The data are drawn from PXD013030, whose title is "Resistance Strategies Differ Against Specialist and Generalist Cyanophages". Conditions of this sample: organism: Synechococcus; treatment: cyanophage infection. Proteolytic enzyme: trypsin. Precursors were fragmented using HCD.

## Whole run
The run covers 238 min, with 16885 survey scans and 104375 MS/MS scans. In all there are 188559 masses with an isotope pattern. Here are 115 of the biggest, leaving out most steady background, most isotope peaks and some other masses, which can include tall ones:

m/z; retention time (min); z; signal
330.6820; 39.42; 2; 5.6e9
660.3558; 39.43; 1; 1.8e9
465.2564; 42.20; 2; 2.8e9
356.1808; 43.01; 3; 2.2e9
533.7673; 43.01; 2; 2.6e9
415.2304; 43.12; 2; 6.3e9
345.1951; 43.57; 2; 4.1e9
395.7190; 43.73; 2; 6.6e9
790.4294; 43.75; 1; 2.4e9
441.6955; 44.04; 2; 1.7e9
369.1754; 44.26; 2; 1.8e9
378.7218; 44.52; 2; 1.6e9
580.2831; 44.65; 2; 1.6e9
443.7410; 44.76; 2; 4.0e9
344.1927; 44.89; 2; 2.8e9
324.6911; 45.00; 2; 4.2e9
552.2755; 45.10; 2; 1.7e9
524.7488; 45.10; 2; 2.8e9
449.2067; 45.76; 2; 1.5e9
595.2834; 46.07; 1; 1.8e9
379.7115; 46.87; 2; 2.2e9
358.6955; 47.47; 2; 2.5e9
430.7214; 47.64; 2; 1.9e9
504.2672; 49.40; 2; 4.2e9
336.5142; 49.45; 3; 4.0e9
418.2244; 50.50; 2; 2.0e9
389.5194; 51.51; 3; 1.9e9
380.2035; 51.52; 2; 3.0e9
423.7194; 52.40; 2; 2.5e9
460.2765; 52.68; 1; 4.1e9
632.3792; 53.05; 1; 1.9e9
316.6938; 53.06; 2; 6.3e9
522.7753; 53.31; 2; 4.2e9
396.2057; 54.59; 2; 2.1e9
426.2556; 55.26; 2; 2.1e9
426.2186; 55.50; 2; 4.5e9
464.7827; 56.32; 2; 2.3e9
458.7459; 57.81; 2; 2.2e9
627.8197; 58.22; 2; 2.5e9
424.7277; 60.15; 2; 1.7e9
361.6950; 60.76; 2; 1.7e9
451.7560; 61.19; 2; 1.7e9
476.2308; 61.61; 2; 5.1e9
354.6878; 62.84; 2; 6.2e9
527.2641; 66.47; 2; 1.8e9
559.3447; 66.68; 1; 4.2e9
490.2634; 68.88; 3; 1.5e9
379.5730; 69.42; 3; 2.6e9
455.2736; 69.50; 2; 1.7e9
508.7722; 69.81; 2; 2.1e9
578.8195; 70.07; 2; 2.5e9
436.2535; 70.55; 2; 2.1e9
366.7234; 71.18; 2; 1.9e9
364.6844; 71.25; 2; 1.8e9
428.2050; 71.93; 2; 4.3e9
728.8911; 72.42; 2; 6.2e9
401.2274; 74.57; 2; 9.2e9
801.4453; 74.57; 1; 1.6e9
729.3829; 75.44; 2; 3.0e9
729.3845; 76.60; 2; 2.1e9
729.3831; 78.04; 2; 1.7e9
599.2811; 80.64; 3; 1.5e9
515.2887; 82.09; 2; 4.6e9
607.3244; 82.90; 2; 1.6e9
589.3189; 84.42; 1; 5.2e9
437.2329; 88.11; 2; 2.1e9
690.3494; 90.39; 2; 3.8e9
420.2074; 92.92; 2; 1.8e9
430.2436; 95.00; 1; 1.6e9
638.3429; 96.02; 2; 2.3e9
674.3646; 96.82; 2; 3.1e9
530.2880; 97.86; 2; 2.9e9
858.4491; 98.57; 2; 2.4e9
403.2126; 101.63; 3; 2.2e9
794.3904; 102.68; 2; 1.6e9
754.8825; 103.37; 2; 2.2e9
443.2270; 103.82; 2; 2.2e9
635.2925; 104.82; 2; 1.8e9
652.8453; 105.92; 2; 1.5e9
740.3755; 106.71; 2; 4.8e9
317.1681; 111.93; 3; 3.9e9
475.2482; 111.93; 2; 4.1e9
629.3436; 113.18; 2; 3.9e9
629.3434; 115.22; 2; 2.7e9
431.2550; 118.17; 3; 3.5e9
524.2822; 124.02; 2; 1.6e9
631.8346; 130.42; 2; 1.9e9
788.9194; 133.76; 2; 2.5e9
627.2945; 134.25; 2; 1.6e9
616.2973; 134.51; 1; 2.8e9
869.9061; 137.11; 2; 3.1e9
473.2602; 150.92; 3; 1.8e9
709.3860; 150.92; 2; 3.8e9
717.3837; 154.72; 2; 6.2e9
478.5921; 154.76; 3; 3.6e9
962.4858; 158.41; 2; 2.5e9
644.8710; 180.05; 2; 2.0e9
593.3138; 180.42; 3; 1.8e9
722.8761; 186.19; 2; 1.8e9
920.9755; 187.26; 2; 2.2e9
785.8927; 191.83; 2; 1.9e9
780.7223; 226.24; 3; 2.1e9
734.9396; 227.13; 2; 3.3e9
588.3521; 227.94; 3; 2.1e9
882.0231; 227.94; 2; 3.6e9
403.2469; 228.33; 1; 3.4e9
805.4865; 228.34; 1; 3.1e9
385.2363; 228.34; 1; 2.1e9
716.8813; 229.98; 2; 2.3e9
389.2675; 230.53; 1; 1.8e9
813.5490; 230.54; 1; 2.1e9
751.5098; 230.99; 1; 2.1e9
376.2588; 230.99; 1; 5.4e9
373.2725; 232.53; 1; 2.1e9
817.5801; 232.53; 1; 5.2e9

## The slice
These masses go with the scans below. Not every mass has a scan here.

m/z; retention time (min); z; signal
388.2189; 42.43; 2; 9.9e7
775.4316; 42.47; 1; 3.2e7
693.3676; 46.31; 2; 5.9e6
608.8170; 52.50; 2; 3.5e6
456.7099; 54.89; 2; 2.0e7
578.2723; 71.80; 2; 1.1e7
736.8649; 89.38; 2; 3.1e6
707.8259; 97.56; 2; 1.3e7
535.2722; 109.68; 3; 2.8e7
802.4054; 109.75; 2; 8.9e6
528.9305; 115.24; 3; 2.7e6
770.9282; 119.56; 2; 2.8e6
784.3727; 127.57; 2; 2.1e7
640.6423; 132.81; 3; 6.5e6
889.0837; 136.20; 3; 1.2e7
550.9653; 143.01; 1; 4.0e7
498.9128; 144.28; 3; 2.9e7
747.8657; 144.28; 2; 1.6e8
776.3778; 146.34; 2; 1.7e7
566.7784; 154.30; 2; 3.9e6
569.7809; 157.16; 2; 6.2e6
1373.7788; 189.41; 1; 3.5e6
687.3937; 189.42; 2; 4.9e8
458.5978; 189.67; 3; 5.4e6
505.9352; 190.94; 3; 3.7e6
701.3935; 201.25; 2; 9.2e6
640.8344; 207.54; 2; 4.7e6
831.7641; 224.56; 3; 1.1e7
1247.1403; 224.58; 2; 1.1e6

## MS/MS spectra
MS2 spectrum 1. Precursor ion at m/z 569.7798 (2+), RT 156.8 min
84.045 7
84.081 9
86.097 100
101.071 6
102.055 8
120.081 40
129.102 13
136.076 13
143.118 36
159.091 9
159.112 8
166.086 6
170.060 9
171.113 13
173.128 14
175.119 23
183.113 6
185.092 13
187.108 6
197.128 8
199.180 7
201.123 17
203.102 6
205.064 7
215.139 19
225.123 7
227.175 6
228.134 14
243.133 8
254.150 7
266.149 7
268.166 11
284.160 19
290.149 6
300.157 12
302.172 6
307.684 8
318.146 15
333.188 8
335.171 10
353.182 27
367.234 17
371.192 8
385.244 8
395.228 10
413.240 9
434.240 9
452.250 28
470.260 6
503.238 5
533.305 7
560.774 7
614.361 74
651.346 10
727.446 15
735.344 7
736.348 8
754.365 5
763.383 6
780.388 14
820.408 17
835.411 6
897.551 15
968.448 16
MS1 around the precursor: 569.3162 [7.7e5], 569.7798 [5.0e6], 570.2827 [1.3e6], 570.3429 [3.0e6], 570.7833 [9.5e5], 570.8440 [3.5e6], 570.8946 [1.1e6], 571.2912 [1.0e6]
Peak labels: 84.045 = imm(E-H2O), 86.097 = imm(L/I), 102.055 = imm(E), 120.081 = imm(F), 143.118 = a2, 171.113 = b2, 175.119 = y1, 228.134 = b3, 290.149 = y2, 560.774 = prec-H2O++, 651.346 = y5, 780.388 = y6, 968.448 = y8
ID: GLGMETFLDR, probable, 90%

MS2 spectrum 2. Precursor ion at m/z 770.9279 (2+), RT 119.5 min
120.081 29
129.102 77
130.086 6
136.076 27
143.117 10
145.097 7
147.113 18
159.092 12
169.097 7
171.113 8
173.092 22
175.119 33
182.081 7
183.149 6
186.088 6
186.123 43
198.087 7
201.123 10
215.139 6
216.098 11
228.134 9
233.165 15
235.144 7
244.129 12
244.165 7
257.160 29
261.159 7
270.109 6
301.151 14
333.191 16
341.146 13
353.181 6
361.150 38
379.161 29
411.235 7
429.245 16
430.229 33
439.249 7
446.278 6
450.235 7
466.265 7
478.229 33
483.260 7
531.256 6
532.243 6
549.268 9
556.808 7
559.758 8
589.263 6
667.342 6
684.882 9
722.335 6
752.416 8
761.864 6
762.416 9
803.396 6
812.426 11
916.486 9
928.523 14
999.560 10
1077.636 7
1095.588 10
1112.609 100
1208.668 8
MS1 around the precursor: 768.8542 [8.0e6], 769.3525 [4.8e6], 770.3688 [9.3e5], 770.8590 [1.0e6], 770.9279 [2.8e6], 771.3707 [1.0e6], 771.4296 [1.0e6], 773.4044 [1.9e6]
Peak labels: 129.102 = y1-H2O, 130.086 = y1-NH3, 145.097 = a2, 147.113 = y1, 159.092 = imm(W), 173.092 = b2, 244.129 = b3, 257.160 = int. AGK, 301.151 = b4, 333.191 = y2, 411.235 = b5-H2O, 429.245 = b5, 446.278 = y3, 450.235 = y7-NH3++, 556.808 = y9++, 667.342 = int. PVLNQD, 684.882 = y12++, 762.416 = prec-NH3++, 803.396 = y6, 916.486 = y7, 1095.588 = b11, 1112.609 = y9, 1208.668 = b12
ID: TAAGKPVLNQDLWK, confident, 99%

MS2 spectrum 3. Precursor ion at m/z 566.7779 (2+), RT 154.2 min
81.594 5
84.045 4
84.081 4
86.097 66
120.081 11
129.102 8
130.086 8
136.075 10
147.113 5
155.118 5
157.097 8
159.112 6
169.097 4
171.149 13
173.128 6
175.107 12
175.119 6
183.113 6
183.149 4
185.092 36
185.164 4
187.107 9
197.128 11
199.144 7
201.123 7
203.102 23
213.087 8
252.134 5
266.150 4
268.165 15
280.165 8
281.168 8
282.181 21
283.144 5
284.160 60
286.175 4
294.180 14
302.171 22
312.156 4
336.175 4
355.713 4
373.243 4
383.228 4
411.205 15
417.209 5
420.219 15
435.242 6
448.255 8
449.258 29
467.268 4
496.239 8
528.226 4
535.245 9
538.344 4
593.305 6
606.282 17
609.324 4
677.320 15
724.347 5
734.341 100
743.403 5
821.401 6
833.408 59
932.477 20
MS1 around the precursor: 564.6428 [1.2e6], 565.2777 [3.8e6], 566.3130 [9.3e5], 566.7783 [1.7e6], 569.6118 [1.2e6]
Peak labels: 84.045 = a1, 84.081 = imm(K-NH3), 86.097 = imm(L/I), 120.081 = imm(F), 129.102 = y1-H2O, 130.086 = y1-NH3, 147.113 = y1, 197.128 = a2, 284.160 = a3, 294.180 = y2, 312.156 = b3, 411.205 = y7++, 496.239 = y4, 528.226 = int. PDISD, 609.324 = y5, 724.347 = b7, 821.401 = y7
ID: [Gln->pyro-Glu]-QISPDISDFK, confident, 99%

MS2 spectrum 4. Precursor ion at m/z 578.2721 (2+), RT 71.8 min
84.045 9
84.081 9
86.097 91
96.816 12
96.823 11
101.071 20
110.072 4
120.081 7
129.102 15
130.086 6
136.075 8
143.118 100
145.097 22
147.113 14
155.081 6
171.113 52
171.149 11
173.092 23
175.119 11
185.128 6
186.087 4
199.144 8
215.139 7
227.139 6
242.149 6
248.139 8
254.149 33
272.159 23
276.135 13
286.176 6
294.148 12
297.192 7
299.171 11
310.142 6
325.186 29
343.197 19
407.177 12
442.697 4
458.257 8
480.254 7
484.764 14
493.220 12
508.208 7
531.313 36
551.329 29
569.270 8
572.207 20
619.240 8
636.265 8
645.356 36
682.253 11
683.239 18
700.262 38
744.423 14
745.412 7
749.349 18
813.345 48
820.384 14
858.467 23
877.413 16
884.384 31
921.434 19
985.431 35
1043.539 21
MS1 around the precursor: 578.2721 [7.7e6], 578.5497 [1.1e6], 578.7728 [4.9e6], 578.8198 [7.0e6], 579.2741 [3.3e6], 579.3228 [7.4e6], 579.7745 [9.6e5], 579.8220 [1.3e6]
Peak labels: 84.045 = imm(Q-NH3), 84.081 = imm(K-NH3), 86.097 = imm(L/I), 101.071 = imm(Q), 129.102 = y1-H2O, 130.086 = y1-NH3, 143.118 = a2, 145.097 = int. TA-CO, 147.113 = y1, 155.081 = int. TA-H2O, 171.113 = b2, 173.092 = int. TA, 185.128 = int. AL, 215.139 = int. IT, 242.149 = int. LQ, 254.149 = b3-H2O, 272.159 = b3, 276.135 = y2-H2O, 286.176 = int. ITA, 294.148 = y2, 325.186 = b4-H2O, 343.197 = b4, 407.177 = y6++, 442.697 = y7++, 493.220 = y8++, 508.208 = y4-CH4SO, 569.270 = prec-H2O++, 572.207 = y4, 636.265 = y5-CH4SO, 682.253 = y5-H2O, 683.239 = y5-NH3, 700.262 = y5, 749.349 = y6-CH4SO, 813.345 = y6, 820.384 = y7-CH4SO, 884.384 = y7, 921.434 = y8-CH4SO, 985.431 = y8
ID: GITALQM[Dioxidation]DM[Oxidation]K, probable, 85%

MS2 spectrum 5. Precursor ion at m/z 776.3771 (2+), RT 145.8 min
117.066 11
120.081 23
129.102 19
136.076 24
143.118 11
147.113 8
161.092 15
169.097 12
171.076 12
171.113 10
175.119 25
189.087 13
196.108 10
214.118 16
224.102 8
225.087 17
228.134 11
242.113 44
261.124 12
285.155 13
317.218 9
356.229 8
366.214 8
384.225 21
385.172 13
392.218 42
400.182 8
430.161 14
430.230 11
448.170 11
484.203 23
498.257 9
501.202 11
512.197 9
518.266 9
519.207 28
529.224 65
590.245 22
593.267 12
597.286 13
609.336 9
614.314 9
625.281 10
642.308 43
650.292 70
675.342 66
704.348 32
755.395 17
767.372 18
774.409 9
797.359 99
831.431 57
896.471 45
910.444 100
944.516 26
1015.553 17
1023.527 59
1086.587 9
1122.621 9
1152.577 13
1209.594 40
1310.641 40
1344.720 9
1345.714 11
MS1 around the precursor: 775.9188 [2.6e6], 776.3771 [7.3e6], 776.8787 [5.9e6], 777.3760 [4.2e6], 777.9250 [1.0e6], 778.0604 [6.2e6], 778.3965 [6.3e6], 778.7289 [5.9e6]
Peak labels: 117.066 = a1, 120.081 = imm(F), 175.119 = y1, 214.118 = a2, 224.102 = b2-H2O, 242.113 = b2, 385.172 = int. PTGE, 400.182 = b4, 498.257 = int. PTGEI, 529.224 = b5, 593.267 = y5, 614.314 = a6, 642.308 = b6, 650.292 = y6, 704.348 = y13++, 755.395 = b7, 767.372 = prec-H2O++, 797.359 = y7, 910.444 = y8, 1023.527 = y9, 1152.577 = y10, 1209.594 = y11, 1310.641 = y12
ID: [Carbamidomethyl]-SPTGEIIFGGETMR, likely, 65%

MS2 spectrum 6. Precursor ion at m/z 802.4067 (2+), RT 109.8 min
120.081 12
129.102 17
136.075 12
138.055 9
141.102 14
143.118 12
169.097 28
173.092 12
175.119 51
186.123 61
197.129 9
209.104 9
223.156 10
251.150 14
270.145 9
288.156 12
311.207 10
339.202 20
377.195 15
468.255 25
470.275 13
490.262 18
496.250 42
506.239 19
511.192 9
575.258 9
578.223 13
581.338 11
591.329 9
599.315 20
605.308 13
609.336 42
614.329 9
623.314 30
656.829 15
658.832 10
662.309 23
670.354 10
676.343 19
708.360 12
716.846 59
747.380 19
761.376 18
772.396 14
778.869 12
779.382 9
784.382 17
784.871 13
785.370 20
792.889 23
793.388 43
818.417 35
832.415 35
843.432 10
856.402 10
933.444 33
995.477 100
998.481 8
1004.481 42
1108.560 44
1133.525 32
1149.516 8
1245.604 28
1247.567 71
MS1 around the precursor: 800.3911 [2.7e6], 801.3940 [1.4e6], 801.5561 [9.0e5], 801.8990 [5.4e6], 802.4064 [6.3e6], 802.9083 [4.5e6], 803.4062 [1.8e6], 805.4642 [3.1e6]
Peak labels: 136.075 = imm(Y), 175.119 = y1, 270.145 = b3-H2O, 288.156 = b3, 468.255 = a5, 490.262 = y4, 496.250 = b5, 581.338 = a6, 591.329 = b6-H2O, 609.336 = b6, 623.314 = y11++, 658.832 = y12++, 662.309 = y6, 708.360 = y13++, 761.376 = y7, 772.396 = b7, 832.415 = y8, 843.432 = b8, 995.477 = y9, 1108.560 = y10
ID: TSVAHIYAVGDVTDR, confident, 99%

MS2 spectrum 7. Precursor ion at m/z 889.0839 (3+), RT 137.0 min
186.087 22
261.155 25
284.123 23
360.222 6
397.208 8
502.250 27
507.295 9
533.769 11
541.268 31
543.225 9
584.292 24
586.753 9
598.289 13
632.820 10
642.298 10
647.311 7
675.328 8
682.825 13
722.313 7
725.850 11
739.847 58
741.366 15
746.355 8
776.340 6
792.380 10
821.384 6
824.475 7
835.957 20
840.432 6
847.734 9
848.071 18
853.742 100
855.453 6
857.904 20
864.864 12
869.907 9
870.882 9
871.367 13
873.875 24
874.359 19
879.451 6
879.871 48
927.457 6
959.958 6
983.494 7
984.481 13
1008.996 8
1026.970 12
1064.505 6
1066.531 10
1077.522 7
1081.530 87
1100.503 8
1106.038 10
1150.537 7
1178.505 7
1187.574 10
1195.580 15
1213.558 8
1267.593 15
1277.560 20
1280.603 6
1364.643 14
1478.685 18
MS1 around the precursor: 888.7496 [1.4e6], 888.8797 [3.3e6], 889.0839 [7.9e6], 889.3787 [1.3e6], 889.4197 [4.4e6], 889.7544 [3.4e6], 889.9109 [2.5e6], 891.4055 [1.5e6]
Peak labels: no assignments
ID: none found

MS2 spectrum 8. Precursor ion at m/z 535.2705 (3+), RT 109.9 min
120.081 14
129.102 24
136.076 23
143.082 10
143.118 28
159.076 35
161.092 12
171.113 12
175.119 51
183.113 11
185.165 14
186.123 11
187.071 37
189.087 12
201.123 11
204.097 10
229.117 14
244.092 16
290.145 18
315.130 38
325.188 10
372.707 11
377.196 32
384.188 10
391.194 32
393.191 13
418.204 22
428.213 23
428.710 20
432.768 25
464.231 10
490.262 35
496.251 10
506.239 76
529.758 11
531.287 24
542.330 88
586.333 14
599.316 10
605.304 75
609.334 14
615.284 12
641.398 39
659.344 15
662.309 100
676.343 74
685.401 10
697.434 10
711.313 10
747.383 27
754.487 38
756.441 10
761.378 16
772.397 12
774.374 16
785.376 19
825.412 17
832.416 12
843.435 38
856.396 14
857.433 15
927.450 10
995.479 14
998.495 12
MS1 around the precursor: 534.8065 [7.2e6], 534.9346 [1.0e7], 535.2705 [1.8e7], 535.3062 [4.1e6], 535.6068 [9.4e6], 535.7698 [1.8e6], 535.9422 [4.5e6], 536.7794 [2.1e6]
The same neutral mass as scan 6, at another charge and at about the same time. Recurring here: scan 6's b7, b8, y1, y4, y6, y7, y8 and y9.
Peak labels: 136.076 = imm(Y), 161.092 = a2, 175.119 = y1, 189.087 = b2, 290.145 = y2, 391.194 = y3, 490.262 = y4, 496.251 = b5, 609.334 = b6, 662.309 = y6, 761.378 = y7, 772.397 = b7, 832.416 = y8, 843.435 = b8, 995.479 = y9
ID: TSVAHIYAVGDVTDR, probable, 90%
Another precursor seems to contribute: DAQLVPNLAK (2+), giving 187.071 = b2, 315.130 = b3, 428.213 = b4, 542.330 = y5, 641.398 = y6, 754.487 = y7

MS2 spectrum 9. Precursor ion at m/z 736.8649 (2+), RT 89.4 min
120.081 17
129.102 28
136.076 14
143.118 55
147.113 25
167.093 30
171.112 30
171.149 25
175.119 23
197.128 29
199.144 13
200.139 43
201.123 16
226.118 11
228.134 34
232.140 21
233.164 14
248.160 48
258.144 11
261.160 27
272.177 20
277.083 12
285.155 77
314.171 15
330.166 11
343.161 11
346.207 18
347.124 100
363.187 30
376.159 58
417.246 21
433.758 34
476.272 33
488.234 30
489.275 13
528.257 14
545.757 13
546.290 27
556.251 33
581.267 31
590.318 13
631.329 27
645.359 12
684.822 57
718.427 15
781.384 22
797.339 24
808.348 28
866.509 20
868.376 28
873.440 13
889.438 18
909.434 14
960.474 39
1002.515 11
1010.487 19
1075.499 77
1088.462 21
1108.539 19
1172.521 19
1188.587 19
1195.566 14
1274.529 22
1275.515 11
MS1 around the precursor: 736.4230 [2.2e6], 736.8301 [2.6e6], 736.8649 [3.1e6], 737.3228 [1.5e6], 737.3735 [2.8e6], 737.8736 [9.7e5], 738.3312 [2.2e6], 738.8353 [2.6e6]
Peak labels: no assignments
ID: unidentified
Some peaks fit a peptide that may have been co-isolated: VVDAGYAGYDSAER (2+), giving 175.119 = y1, 199.144 = b2, 314.171 = b3, 797.339 = y7, 868.376 = y8, 1088.462 = y10, 1274.529 = y12

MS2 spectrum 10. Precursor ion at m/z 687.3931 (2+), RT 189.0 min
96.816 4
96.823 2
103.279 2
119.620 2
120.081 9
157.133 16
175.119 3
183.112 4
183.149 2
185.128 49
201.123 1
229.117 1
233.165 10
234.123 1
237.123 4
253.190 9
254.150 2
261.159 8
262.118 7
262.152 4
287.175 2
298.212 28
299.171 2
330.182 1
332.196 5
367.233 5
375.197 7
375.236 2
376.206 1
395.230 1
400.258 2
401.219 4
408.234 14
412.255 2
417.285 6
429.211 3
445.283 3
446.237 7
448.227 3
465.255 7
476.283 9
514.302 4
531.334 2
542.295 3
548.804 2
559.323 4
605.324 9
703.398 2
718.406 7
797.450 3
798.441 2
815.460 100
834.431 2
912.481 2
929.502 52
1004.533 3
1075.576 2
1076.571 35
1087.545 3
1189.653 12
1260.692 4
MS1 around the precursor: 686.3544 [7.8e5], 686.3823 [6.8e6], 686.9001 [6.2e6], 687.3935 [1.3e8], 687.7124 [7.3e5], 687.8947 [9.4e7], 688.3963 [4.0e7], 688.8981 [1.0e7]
Peak labels: 120.081 = imm(F), 157.133 = a2, 175.119 = y1, 183.112 = int. IS-H2O, 185.128 = b2, 201.123 = int. IS, 233.165 = int. LF-CO, 234.123 = int. FN-CO, 261.159 = int. LF, 262.118 = int. FN, 262.152 = y2, 298.212 = b3, 332.196 = int. ALF, 375.236 = y3, 408.234 = y7++, 417.285 = a4, 445.283 = b4, 446.237 = int. ALFN, 465.255 = y8++, 476.283 = y4, 542.295 = b5-NH3, 559.323 = b5, 605.324 = y5, 718.406 = y6, 797.450 = y7-H2O, 798.441 = y7-NH3, 815.460 = y7, 912.481 = y8-NH3, 929.502 = y8, 1076.571 = y9, 1189.653 = y10, 1260.692 = y11
ID: IALFNPIETISR, confident, 99%

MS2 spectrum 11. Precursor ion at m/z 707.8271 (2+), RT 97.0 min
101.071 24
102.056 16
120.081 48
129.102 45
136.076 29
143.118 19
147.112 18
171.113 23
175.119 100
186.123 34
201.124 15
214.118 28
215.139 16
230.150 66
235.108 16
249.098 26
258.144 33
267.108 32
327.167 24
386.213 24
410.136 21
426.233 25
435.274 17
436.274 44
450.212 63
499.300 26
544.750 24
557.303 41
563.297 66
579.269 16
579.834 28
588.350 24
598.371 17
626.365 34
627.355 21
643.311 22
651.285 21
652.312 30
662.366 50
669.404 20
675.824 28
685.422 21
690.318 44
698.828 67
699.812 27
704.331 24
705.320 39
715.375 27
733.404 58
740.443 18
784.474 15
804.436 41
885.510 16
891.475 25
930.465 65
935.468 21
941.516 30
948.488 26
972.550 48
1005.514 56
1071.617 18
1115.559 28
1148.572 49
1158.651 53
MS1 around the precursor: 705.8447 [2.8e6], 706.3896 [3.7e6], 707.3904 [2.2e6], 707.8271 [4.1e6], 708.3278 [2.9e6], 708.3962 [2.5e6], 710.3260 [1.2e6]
Peak labels: 120.081 = imm(F), 175.119 = y1, 235.108 = a2, 386.213 = y4-CH4SO, 410.136 = b3, 450.212 = y4, 499.300 = y5-CH4SO, 563.297 = y5, 598.371 = y6-CH4SO, 662.366 = y6, 669.404 = y7-CH4SO, 675.824 = prec-CH4SO++, 698.828 = prec-H2O++, 733.404 = y7, 740.443 = y8-CH4SO, 804.436 = y8, 891.475 = y9, 941.516 = y11-CH4SO, 948.488 = y10, 1005.514 = y11
ID: FDM[Oxidation]GGSAAVLGAM[Oxidation]R, confident, 99%

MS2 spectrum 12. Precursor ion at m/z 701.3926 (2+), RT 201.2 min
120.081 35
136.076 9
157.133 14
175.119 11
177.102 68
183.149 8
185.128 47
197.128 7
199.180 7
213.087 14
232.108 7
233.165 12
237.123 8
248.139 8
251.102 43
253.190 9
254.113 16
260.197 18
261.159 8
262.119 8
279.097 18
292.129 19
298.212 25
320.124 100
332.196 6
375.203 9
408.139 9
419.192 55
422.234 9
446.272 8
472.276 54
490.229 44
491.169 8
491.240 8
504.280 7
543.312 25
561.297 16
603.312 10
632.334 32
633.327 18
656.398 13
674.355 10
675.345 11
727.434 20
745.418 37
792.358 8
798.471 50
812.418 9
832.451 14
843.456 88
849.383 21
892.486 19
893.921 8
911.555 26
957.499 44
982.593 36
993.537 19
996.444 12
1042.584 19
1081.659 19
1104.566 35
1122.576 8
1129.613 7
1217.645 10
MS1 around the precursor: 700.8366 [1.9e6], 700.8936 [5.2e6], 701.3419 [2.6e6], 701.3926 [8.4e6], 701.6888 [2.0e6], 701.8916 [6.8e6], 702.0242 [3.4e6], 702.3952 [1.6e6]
Against scan 10, the neutral mass is about 28.00 Da heavier. Shared peaks include scan 10's b2, b3 and y1. Shifted by that mass, divided by the ion's charge: that scan's y4 to 504.280, y7 to 843.456, y7++ to 422.234, y8 to 957.499, y9 to 1104.566.
Peak labels: 120.081 = imm(F), 157.133 = a2, 175.119 = y1, 185.128 = b2, 298.212 = b3, 332.196 = int. ALF, 375.203 = int. LFN, 422.234 = y7++, 504.280 = y4, 843.456 = y7, 957.499 = y8, 1104.566 = y9, 1217.645 = y10
ID: IALFNPIETIS[Formyl]R, possible, 55%; IALFNPIET[Formyl]ISR, unlikely, 35%

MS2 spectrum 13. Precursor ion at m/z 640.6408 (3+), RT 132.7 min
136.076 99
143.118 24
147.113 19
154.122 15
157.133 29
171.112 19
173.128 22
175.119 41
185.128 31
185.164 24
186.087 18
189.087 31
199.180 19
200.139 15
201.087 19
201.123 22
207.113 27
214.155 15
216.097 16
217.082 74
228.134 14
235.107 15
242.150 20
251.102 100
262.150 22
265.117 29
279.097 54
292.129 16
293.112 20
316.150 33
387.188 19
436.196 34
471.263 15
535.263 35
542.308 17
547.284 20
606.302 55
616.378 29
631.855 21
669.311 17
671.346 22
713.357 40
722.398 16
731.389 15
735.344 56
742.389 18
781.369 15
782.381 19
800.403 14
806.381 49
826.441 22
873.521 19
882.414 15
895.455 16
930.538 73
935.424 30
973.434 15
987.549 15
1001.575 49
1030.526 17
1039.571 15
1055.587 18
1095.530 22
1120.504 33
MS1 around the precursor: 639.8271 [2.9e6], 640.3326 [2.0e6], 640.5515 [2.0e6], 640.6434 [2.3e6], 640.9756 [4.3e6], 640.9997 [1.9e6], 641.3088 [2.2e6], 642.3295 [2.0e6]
Peak labels: 175.119 = y1, 189.087 = a2, 217.082 = b2, 242.150 = int. VAA, 316.150 = b3, 387.188 = b4, 436.196 = y3, 471.263 = y4-CH4SO, 535.263 = y4, 606.302 = y5, 671.346 = y6-CH4SO, 735.344 = y6, 806.381 = y7, 935.424 = y8, 1120.504 = y10
ID: SEVAAGTALGQEAEAVM[Oxidation]NR, confident, 99%

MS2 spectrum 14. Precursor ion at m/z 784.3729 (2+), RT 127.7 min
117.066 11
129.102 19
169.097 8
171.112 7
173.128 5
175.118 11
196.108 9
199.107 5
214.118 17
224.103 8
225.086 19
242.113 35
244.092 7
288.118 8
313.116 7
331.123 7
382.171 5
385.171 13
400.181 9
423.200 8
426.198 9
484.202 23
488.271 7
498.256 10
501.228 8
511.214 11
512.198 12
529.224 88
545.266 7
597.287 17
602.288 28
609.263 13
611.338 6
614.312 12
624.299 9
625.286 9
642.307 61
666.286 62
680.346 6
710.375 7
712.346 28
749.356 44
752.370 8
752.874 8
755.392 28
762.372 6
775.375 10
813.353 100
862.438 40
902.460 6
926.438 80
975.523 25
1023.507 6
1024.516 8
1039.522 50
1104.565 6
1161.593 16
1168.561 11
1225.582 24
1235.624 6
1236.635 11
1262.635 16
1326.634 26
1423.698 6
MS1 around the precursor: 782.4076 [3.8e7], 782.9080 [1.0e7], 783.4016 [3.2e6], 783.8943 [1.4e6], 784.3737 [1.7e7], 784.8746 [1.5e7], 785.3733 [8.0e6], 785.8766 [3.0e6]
Peak labels: 117.066 = a1, 171.112 = int. PT-CO, 175.118 = y1, 199.107 = int. PT, 214.118 = a2, 224.103 = b2-H2O, 242.113 = b2, 244.092 = int. GGE, 288.118 = int. TGE, 382.171 = b4-H2O, 385.171 = int. PTGE, 400.181 = b4, 423.200 = y3, 498.256 = int. PTGEI, 501.228 = a5, 511.214 = b5-H2O, 529.224 = b5, 545.266 = y5-CH4SO, 602.288 = y6-CH4SO, 609.263 = y5, 611.338 = int. PTGEII, 614.312 = a6, 624.299 = b6-H2O, 642.307 = b6, 666.286 = y6, 680.346 = y13-CH4SO++, 712.346 = y13++, 749.356 = y7-CH4SO, 752.370 = prec-CH4SO++, 752.874 = prec-CH4SO++ iso1, 755.392 = b7, 775.375 = prec-H2O++, 813.353 = y7, 862.438 = y8-CH4SO, 902.460 = b8, 926.438 = y8, 975.523 = y9-CH4SO, 1039.522 = y9, 1104.565 = y10-CH4SO, 1161.593 = y11-CH4SO, 1168.561 = y10, 1225.582 = y11, 1262.635 = y12-CH4SO, 1326.634 = y12, 1423.698 = y13
ID: [Carbamidomethyl]-SPTGEIIFGGETM[Oxidation]R, possible, 50%

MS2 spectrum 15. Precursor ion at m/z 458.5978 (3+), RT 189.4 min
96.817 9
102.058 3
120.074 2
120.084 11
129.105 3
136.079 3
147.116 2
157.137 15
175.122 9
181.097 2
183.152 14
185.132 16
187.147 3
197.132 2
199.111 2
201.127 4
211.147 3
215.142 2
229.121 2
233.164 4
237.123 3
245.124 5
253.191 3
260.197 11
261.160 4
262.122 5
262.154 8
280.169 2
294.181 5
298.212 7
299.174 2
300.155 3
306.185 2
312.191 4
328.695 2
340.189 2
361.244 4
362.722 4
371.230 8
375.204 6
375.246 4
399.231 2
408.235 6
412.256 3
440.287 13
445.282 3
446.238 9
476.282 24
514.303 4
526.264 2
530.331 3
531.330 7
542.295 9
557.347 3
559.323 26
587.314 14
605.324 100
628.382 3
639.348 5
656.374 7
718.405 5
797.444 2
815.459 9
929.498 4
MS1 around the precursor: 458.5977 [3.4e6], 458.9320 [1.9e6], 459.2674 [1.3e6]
Same neutral mass as scan 10, in a different charge state and at about the same time. Recurring here: scan 10's y1, y2, y4, y5, y6, y7, y7++ and y8.
Peak labels: 120.084 = imm(F), 157.137 = a2, 175.122 = y1, 185.132 = b2, 233.164 = int. LF-CO, 245.124 = y2-NH3, 261.160 = int. LF, 262.154 = y2, 298.212 = b3, 375.204 = int. LFN, 399.231 = y7-H2O++, 408.235 = y7++, 445.282 = b4, 446.238 = int. ALFN, 476.282 = y4, 531.330 = a5, 542.295 = b5-NH3, 559.323 = b5, 587.314 = y5-H2O, 605.324 = y5, 628.382 = a6, 639.348 = b6-NH3, 656.374 = b6, 718.405 = y6, 797.444 = y7-H2O, 815.459 = y7, 929.498 = y8
ID: IALFNPIETISR, confident, 99%

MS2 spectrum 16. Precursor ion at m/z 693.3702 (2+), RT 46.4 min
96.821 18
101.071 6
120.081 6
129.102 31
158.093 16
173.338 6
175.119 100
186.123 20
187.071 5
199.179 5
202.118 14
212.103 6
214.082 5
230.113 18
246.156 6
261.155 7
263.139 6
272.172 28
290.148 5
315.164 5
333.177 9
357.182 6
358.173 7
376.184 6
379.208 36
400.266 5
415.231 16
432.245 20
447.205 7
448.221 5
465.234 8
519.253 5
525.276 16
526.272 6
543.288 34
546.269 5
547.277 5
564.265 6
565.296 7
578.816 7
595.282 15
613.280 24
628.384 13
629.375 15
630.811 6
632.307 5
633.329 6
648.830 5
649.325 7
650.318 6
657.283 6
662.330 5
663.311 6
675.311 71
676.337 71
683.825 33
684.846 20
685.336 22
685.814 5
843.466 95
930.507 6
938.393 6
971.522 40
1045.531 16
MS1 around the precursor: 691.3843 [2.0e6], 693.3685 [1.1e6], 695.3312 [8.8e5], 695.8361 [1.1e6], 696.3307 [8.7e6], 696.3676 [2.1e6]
Peak labels: no assignments
ID: no reliable match

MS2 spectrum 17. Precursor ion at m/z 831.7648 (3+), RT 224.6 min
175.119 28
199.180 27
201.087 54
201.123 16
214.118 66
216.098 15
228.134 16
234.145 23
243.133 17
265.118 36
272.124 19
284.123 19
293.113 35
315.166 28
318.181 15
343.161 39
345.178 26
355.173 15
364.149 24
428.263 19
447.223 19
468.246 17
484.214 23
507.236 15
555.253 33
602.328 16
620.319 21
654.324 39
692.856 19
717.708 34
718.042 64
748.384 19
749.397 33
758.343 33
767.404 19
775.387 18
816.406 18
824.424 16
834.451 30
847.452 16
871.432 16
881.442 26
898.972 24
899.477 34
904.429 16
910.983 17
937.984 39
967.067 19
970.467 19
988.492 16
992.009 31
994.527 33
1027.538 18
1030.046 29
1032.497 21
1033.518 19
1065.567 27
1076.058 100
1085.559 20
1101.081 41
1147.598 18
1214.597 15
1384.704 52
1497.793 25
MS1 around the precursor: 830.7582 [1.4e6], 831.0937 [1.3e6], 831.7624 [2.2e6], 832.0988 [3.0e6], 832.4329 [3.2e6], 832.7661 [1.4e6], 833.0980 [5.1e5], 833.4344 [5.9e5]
Peak labels: 214.118 = b3, 234.145 = y2, 272.124 = int. AAE, 315.166 = a4, 343.161 = b4, 507.236 = y5, 555.253 = int. PAWEA, 620.319 = y6, 654.324 = int. PAWEAV, 692.856 = y13++, 748.384 = y7, 749.397 = y14++, 834.451 = y16++, 847.452 = y8, 898.972 = y17++, 899.477 = y17++ iso1, 992.009 = y18++, 1027.538 = y19++, 1076.058 = y20++, 1085.559 = y10, 1214.597 = y11, 1384.704 = y13, 1497.793 = y14
ID: AAAEPAWEAVIGLETHVQLGTDSK, probable, 90%

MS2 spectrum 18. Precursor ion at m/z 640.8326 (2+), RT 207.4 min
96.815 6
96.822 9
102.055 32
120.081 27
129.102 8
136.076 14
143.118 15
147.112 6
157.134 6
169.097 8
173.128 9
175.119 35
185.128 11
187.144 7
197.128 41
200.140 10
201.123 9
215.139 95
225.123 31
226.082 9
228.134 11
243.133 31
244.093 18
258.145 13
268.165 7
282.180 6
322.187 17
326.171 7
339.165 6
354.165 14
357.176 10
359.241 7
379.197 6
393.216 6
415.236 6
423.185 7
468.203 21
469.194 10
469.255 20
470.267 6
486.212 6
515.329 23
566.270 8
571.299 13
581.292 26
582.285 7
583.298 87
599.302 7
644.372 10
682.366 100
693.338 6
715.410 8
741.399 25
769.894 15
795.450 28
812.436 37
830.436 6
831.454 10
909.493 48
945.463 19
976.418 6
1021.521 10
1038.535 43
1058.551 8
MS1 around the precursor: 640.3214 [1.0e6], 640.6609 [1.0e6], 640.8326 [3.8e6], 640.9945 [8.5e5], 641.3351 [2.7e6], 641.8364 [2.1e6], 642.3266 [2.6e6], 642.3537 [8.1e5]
Peak labels: 102.055 = a1, 120.081 = imm(F), 175.119 = y1, 200.140 = int. NL-CO, 215.139 = a2, 225.123 = b2-H2O, 226.082 = int. EN-H2O, 228.134 = int. NL, 243.133 = b2, 244.093 = int. EN, 322.187 = y2, 339.165 = int. LEN-H2O, 354.165 = b3-H2O, 357.176 = int. LEN, 468.203 = b4-H2O, 469.194 = b4-NH3, 469.255 = y3, 566.270 = y4-NH3, 581.292 = b5-H2O, 583.298 = y4, 599.302 = b5, 682.366 = y5, 795.450 = y6, 909.493 = y7, 1038.535 = y8
ID: ELENLVNFFR, confident, 99%

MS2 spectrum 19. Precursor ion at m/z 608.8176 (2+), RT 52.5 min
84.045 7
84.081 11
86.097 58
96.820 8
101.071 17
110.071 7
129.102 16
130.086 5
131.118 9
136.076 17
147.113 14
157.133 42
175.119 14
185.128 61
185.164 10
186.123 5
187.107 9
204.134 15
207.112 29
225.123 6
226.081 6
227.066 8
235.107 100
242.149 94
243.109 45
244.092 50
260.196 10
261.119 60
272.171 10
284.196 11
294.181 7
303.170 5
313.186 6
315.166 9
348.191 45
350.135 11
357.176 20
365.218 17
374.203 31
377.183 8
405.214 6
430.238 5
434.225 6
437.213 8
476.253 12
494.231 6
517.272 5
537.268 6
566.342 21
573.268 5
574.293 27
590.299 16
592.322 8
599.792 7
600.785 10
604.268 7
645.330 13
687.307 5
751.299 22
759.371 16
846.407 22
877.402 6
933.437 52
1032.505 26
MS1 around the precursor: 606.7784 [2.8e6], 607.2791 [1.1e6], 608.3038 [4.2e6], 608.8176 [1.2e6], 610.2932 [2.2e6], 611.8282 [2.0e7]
Peak labels: 86.097 = imm(L/I), 157.133 = a2, 175.119 = y1, 185.128 = b2, 243.109 = int. NAG, 272.171 = y2, 284.196 = b3, 430.238 = y4, 517.272 = y5, 574.293 = y6, 645.330 = y7, 759.371 = y8, 846.407 = y9, 933.437 = y10, 1032.505 = y11
ID: AIVSSNAGSSAPR, confident, 99%

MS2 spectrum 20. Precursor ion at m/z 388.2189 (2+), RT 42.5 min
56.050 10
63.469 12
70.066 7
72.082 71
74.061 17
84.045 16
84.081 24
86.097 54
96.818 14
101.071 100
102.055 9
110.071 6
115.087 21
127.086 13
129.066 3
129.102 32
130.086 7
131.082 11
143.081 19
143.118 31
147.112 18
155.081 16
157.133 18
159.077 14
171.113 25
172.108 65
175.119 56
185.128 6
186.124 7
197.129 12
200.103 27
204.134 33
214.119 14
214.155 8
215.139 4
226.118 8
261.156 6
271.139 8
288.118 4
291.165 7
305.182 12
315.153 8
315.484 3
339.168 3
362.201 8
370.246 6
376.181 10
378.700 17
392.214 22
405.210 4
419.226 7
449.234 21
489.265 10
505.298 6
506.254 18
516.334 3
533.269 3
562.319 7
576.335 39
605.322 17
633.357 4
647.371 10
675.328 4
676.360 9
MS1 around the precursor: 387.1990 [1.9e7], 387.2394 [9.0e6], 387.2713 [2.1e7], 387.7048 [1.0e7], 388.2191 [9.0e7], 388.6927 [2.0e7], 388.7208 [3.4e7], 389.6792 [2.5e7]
Peak labels: 72.082 = imm(V), 84.081 = imm(K-NH3), 129.102 = y1-H2O, 130.086 = y1-NH3, 143.118 = a2, 147.112 = y1, 171.113 = b2, 186.124 = y2-H2O, 204.134 = y2, 291.165 = y3, 362.201 = y4, 419.226 = y5, 506.254 = y6, 605.322 = y7, 676.360 = y8
ID: VAVSGASGK, confident, 99%
Another precursor seems to contribute: TGEIGDGK (2+), giving 159.077 = b2, 288.118 = b3, 376.181 = y4, 489.265 = y5, 675.328 = y7

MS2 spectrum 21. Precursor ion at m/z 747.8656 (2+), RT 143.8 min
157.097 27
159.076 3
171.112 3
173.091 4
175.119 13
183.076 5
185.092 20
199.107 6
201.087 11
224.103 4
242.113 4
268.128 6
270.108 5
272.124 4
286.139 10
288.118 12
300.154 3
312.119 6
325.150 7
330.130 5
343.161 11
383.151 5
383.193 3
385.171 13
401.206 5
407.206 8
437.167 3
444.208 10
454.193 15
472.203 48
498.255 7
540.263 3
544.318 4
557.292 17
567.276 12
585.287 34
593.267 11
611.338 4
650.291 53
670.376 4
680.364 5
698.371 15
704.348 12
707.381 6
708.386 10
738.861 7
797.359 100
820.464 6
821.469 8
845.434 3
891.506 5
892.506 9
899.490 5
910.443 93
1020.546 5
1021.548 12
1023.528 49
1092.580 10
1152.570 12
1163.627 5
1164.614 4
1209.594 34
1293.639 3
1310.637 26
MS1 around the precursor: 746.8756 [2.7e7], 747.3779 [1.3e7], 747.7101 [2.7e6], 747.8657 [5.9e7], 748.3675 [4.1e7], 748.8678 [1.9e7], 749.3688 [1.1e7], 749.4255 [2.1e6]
Peak labels: 157.097 = a2, 159.076 = int. TG, 171.112 = int. PT-CO, 175.119 = y1, 185.092 = b2, 199.107 = int. PT, 268.128 = b3-H2O, 270.108 = int. TGE-H2O, 286.139 = b3, 288.118 = int. TGE, 300.154 = int. GEI, 325.150 = b4-H2O, 343.161 = b4, 385.171 = int. PTGE, 407.206 = y3, 444.208 = a5, 454.193 = b5-H2O, 472.203 = b5, 498.255 = int. PTGEI, 557.292 = a6, 567.276 = b6-H2O, 585.287 = b6, 593.267 = y5, 611.338 = int. PTGEII, 650.291 = y6, 670.376 = a7, 680.364 = b7-H2O, 698.371 = b7, 704.348 = y13++, 738.861 = prec-H2O++, 797.359 = y7, 845.434 = b8, 910.443 = y8, 1023.528 = y9, 1152.570 = y10, 1209.594 = y11, 1310.637 = y12
ID: SPTGEIIFGGETMR, confident, 99%

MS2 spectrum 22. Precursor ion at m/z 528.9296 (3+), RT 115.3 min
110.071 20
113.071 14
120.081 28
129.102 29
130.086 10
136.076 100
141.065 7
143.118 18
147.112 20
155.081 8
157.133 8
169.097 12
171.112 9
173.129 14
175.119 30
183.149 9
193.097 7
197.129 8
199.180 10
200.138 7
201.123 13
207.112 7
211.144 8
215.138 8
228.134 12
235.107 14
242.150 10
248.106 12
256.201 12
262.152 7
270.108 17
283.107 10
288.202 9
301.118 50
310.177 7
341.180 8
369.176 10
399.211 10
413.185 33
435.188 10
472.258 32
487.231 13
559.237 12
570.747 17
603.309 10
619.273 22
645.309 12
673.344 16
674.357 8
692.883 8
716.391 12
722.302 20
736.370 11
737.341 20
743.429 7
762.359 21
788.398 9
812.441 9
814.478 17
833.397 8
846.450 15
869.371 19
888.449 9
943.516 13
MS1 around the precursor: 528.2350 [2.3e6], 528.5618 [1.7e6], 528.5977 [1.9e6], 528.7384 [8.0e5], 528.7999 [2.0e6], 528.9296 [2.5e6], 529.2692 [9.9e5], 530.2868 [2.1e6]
Peak labels: 110.071 = imm(H), 129.102 = y1-H2O, 130.086 = y1-NH3, 136.076 = imm(Y), 147.112 = y1, 310.177 = y2, 341.180 = y5++
ID: HLEGELHSLEEYK at M+1, possible, 40%

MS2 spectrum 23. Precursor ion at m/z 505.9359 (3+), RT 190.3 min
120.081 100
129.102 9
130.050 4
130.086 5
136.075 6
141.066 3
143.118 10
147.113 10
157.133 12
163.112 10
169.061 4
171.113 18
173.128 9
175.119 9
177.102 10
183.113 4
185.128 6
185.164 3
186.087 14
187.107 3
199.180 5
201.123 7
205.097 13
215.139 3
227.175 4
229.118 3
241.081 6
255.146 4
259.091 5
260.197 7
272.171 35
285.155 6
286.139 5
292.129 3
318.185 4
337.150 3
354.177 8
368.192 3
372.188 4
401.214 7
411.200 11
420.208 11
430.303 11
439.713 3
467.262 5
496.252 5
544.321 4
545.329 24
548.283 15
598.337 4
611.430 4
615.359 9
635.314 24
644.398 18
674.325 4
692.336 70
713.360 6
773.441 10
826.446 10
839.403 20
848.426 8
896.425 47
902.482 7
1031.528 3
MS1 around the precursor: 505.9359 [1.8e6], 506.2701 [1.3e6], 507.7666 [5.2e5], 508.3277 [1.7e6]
Peak labels: 129.102 = y1-H2O, 130.086 = y1-NH3, 147.113 = y1, 169.061 = b2-NH3, 186.087 = b2, 260.197 = y2, 285.155 = b3, 354.177 = b4-H2O, 372.188 = b4, 430.303 = y4, 467.262 = b5-H2O, 545.329 = y5, 644.398 = y6, 773.441 = y7, 902.482 = y8, 1031.528 = y9
ID: ANVSIEEEVDGLIK, confident, 99%

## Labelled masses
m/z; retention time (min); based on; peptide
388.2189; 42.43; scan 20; VAVSGASGK
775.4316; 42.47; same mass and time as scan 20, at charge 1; VAVSGASGK
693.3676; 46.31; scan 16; no label
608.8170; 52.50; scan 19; AIVSSNAGSSAPR
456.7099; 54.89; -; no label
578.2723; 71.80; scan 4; GITALQM[Dioxidation]DM[Oxidation]K
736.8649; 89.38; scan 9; no label
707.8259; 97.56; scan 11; FDM[Oxidation]GGSAAVLGAM[Oxidation]R
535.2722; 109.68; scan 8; TSVAHIYAVGDVTDR
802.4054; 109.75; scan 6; TSVAHIYAVGDVTDR
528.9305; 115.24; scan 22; HLEGELHSLEEYK at M+1 (only a guess)
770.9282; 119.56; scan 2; TAAGKPVLNQDLWK
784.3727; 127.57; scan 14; [Carbamidomethyl]-SPTGEIIFGGETM[Oxidation]R (only a guess)
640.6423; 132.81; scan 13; SEVAAGTALGQEAEAVM[Oxidation]NR
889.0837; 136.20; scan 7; no label
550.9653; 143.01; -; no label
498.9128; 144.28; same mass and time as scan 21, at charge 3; SPTGEIIFGGETMR
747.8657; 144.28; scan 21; SPTGEIIFGGETMR
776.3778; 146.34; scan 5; [Carbamidomethyl]-SPTGEIIFGGETMR (uncertain)
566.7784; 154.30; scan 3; [Gln->pyro-Glu]-QISPDISDFK
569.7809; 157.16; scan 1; GLGMETFLDR
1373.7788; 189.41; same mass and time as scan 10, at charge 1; IALFNPIETISR
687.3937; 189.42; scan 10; IALFNPIETISR
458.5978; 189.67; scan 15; IALFNPIETISR
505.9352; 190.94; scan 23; ANVSIEEEVDGLIK
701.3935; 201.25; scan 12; IALFNPIETIS[Formyl]R (site uncertain)
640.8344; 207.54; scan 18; ELENLVNFFR
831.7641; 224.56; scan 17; AAAEPAWEAVIGLETHVQLGTDSK
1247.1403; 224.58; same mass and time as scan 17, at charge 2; AAAEPAWEAVIGLETHVQLGTDSK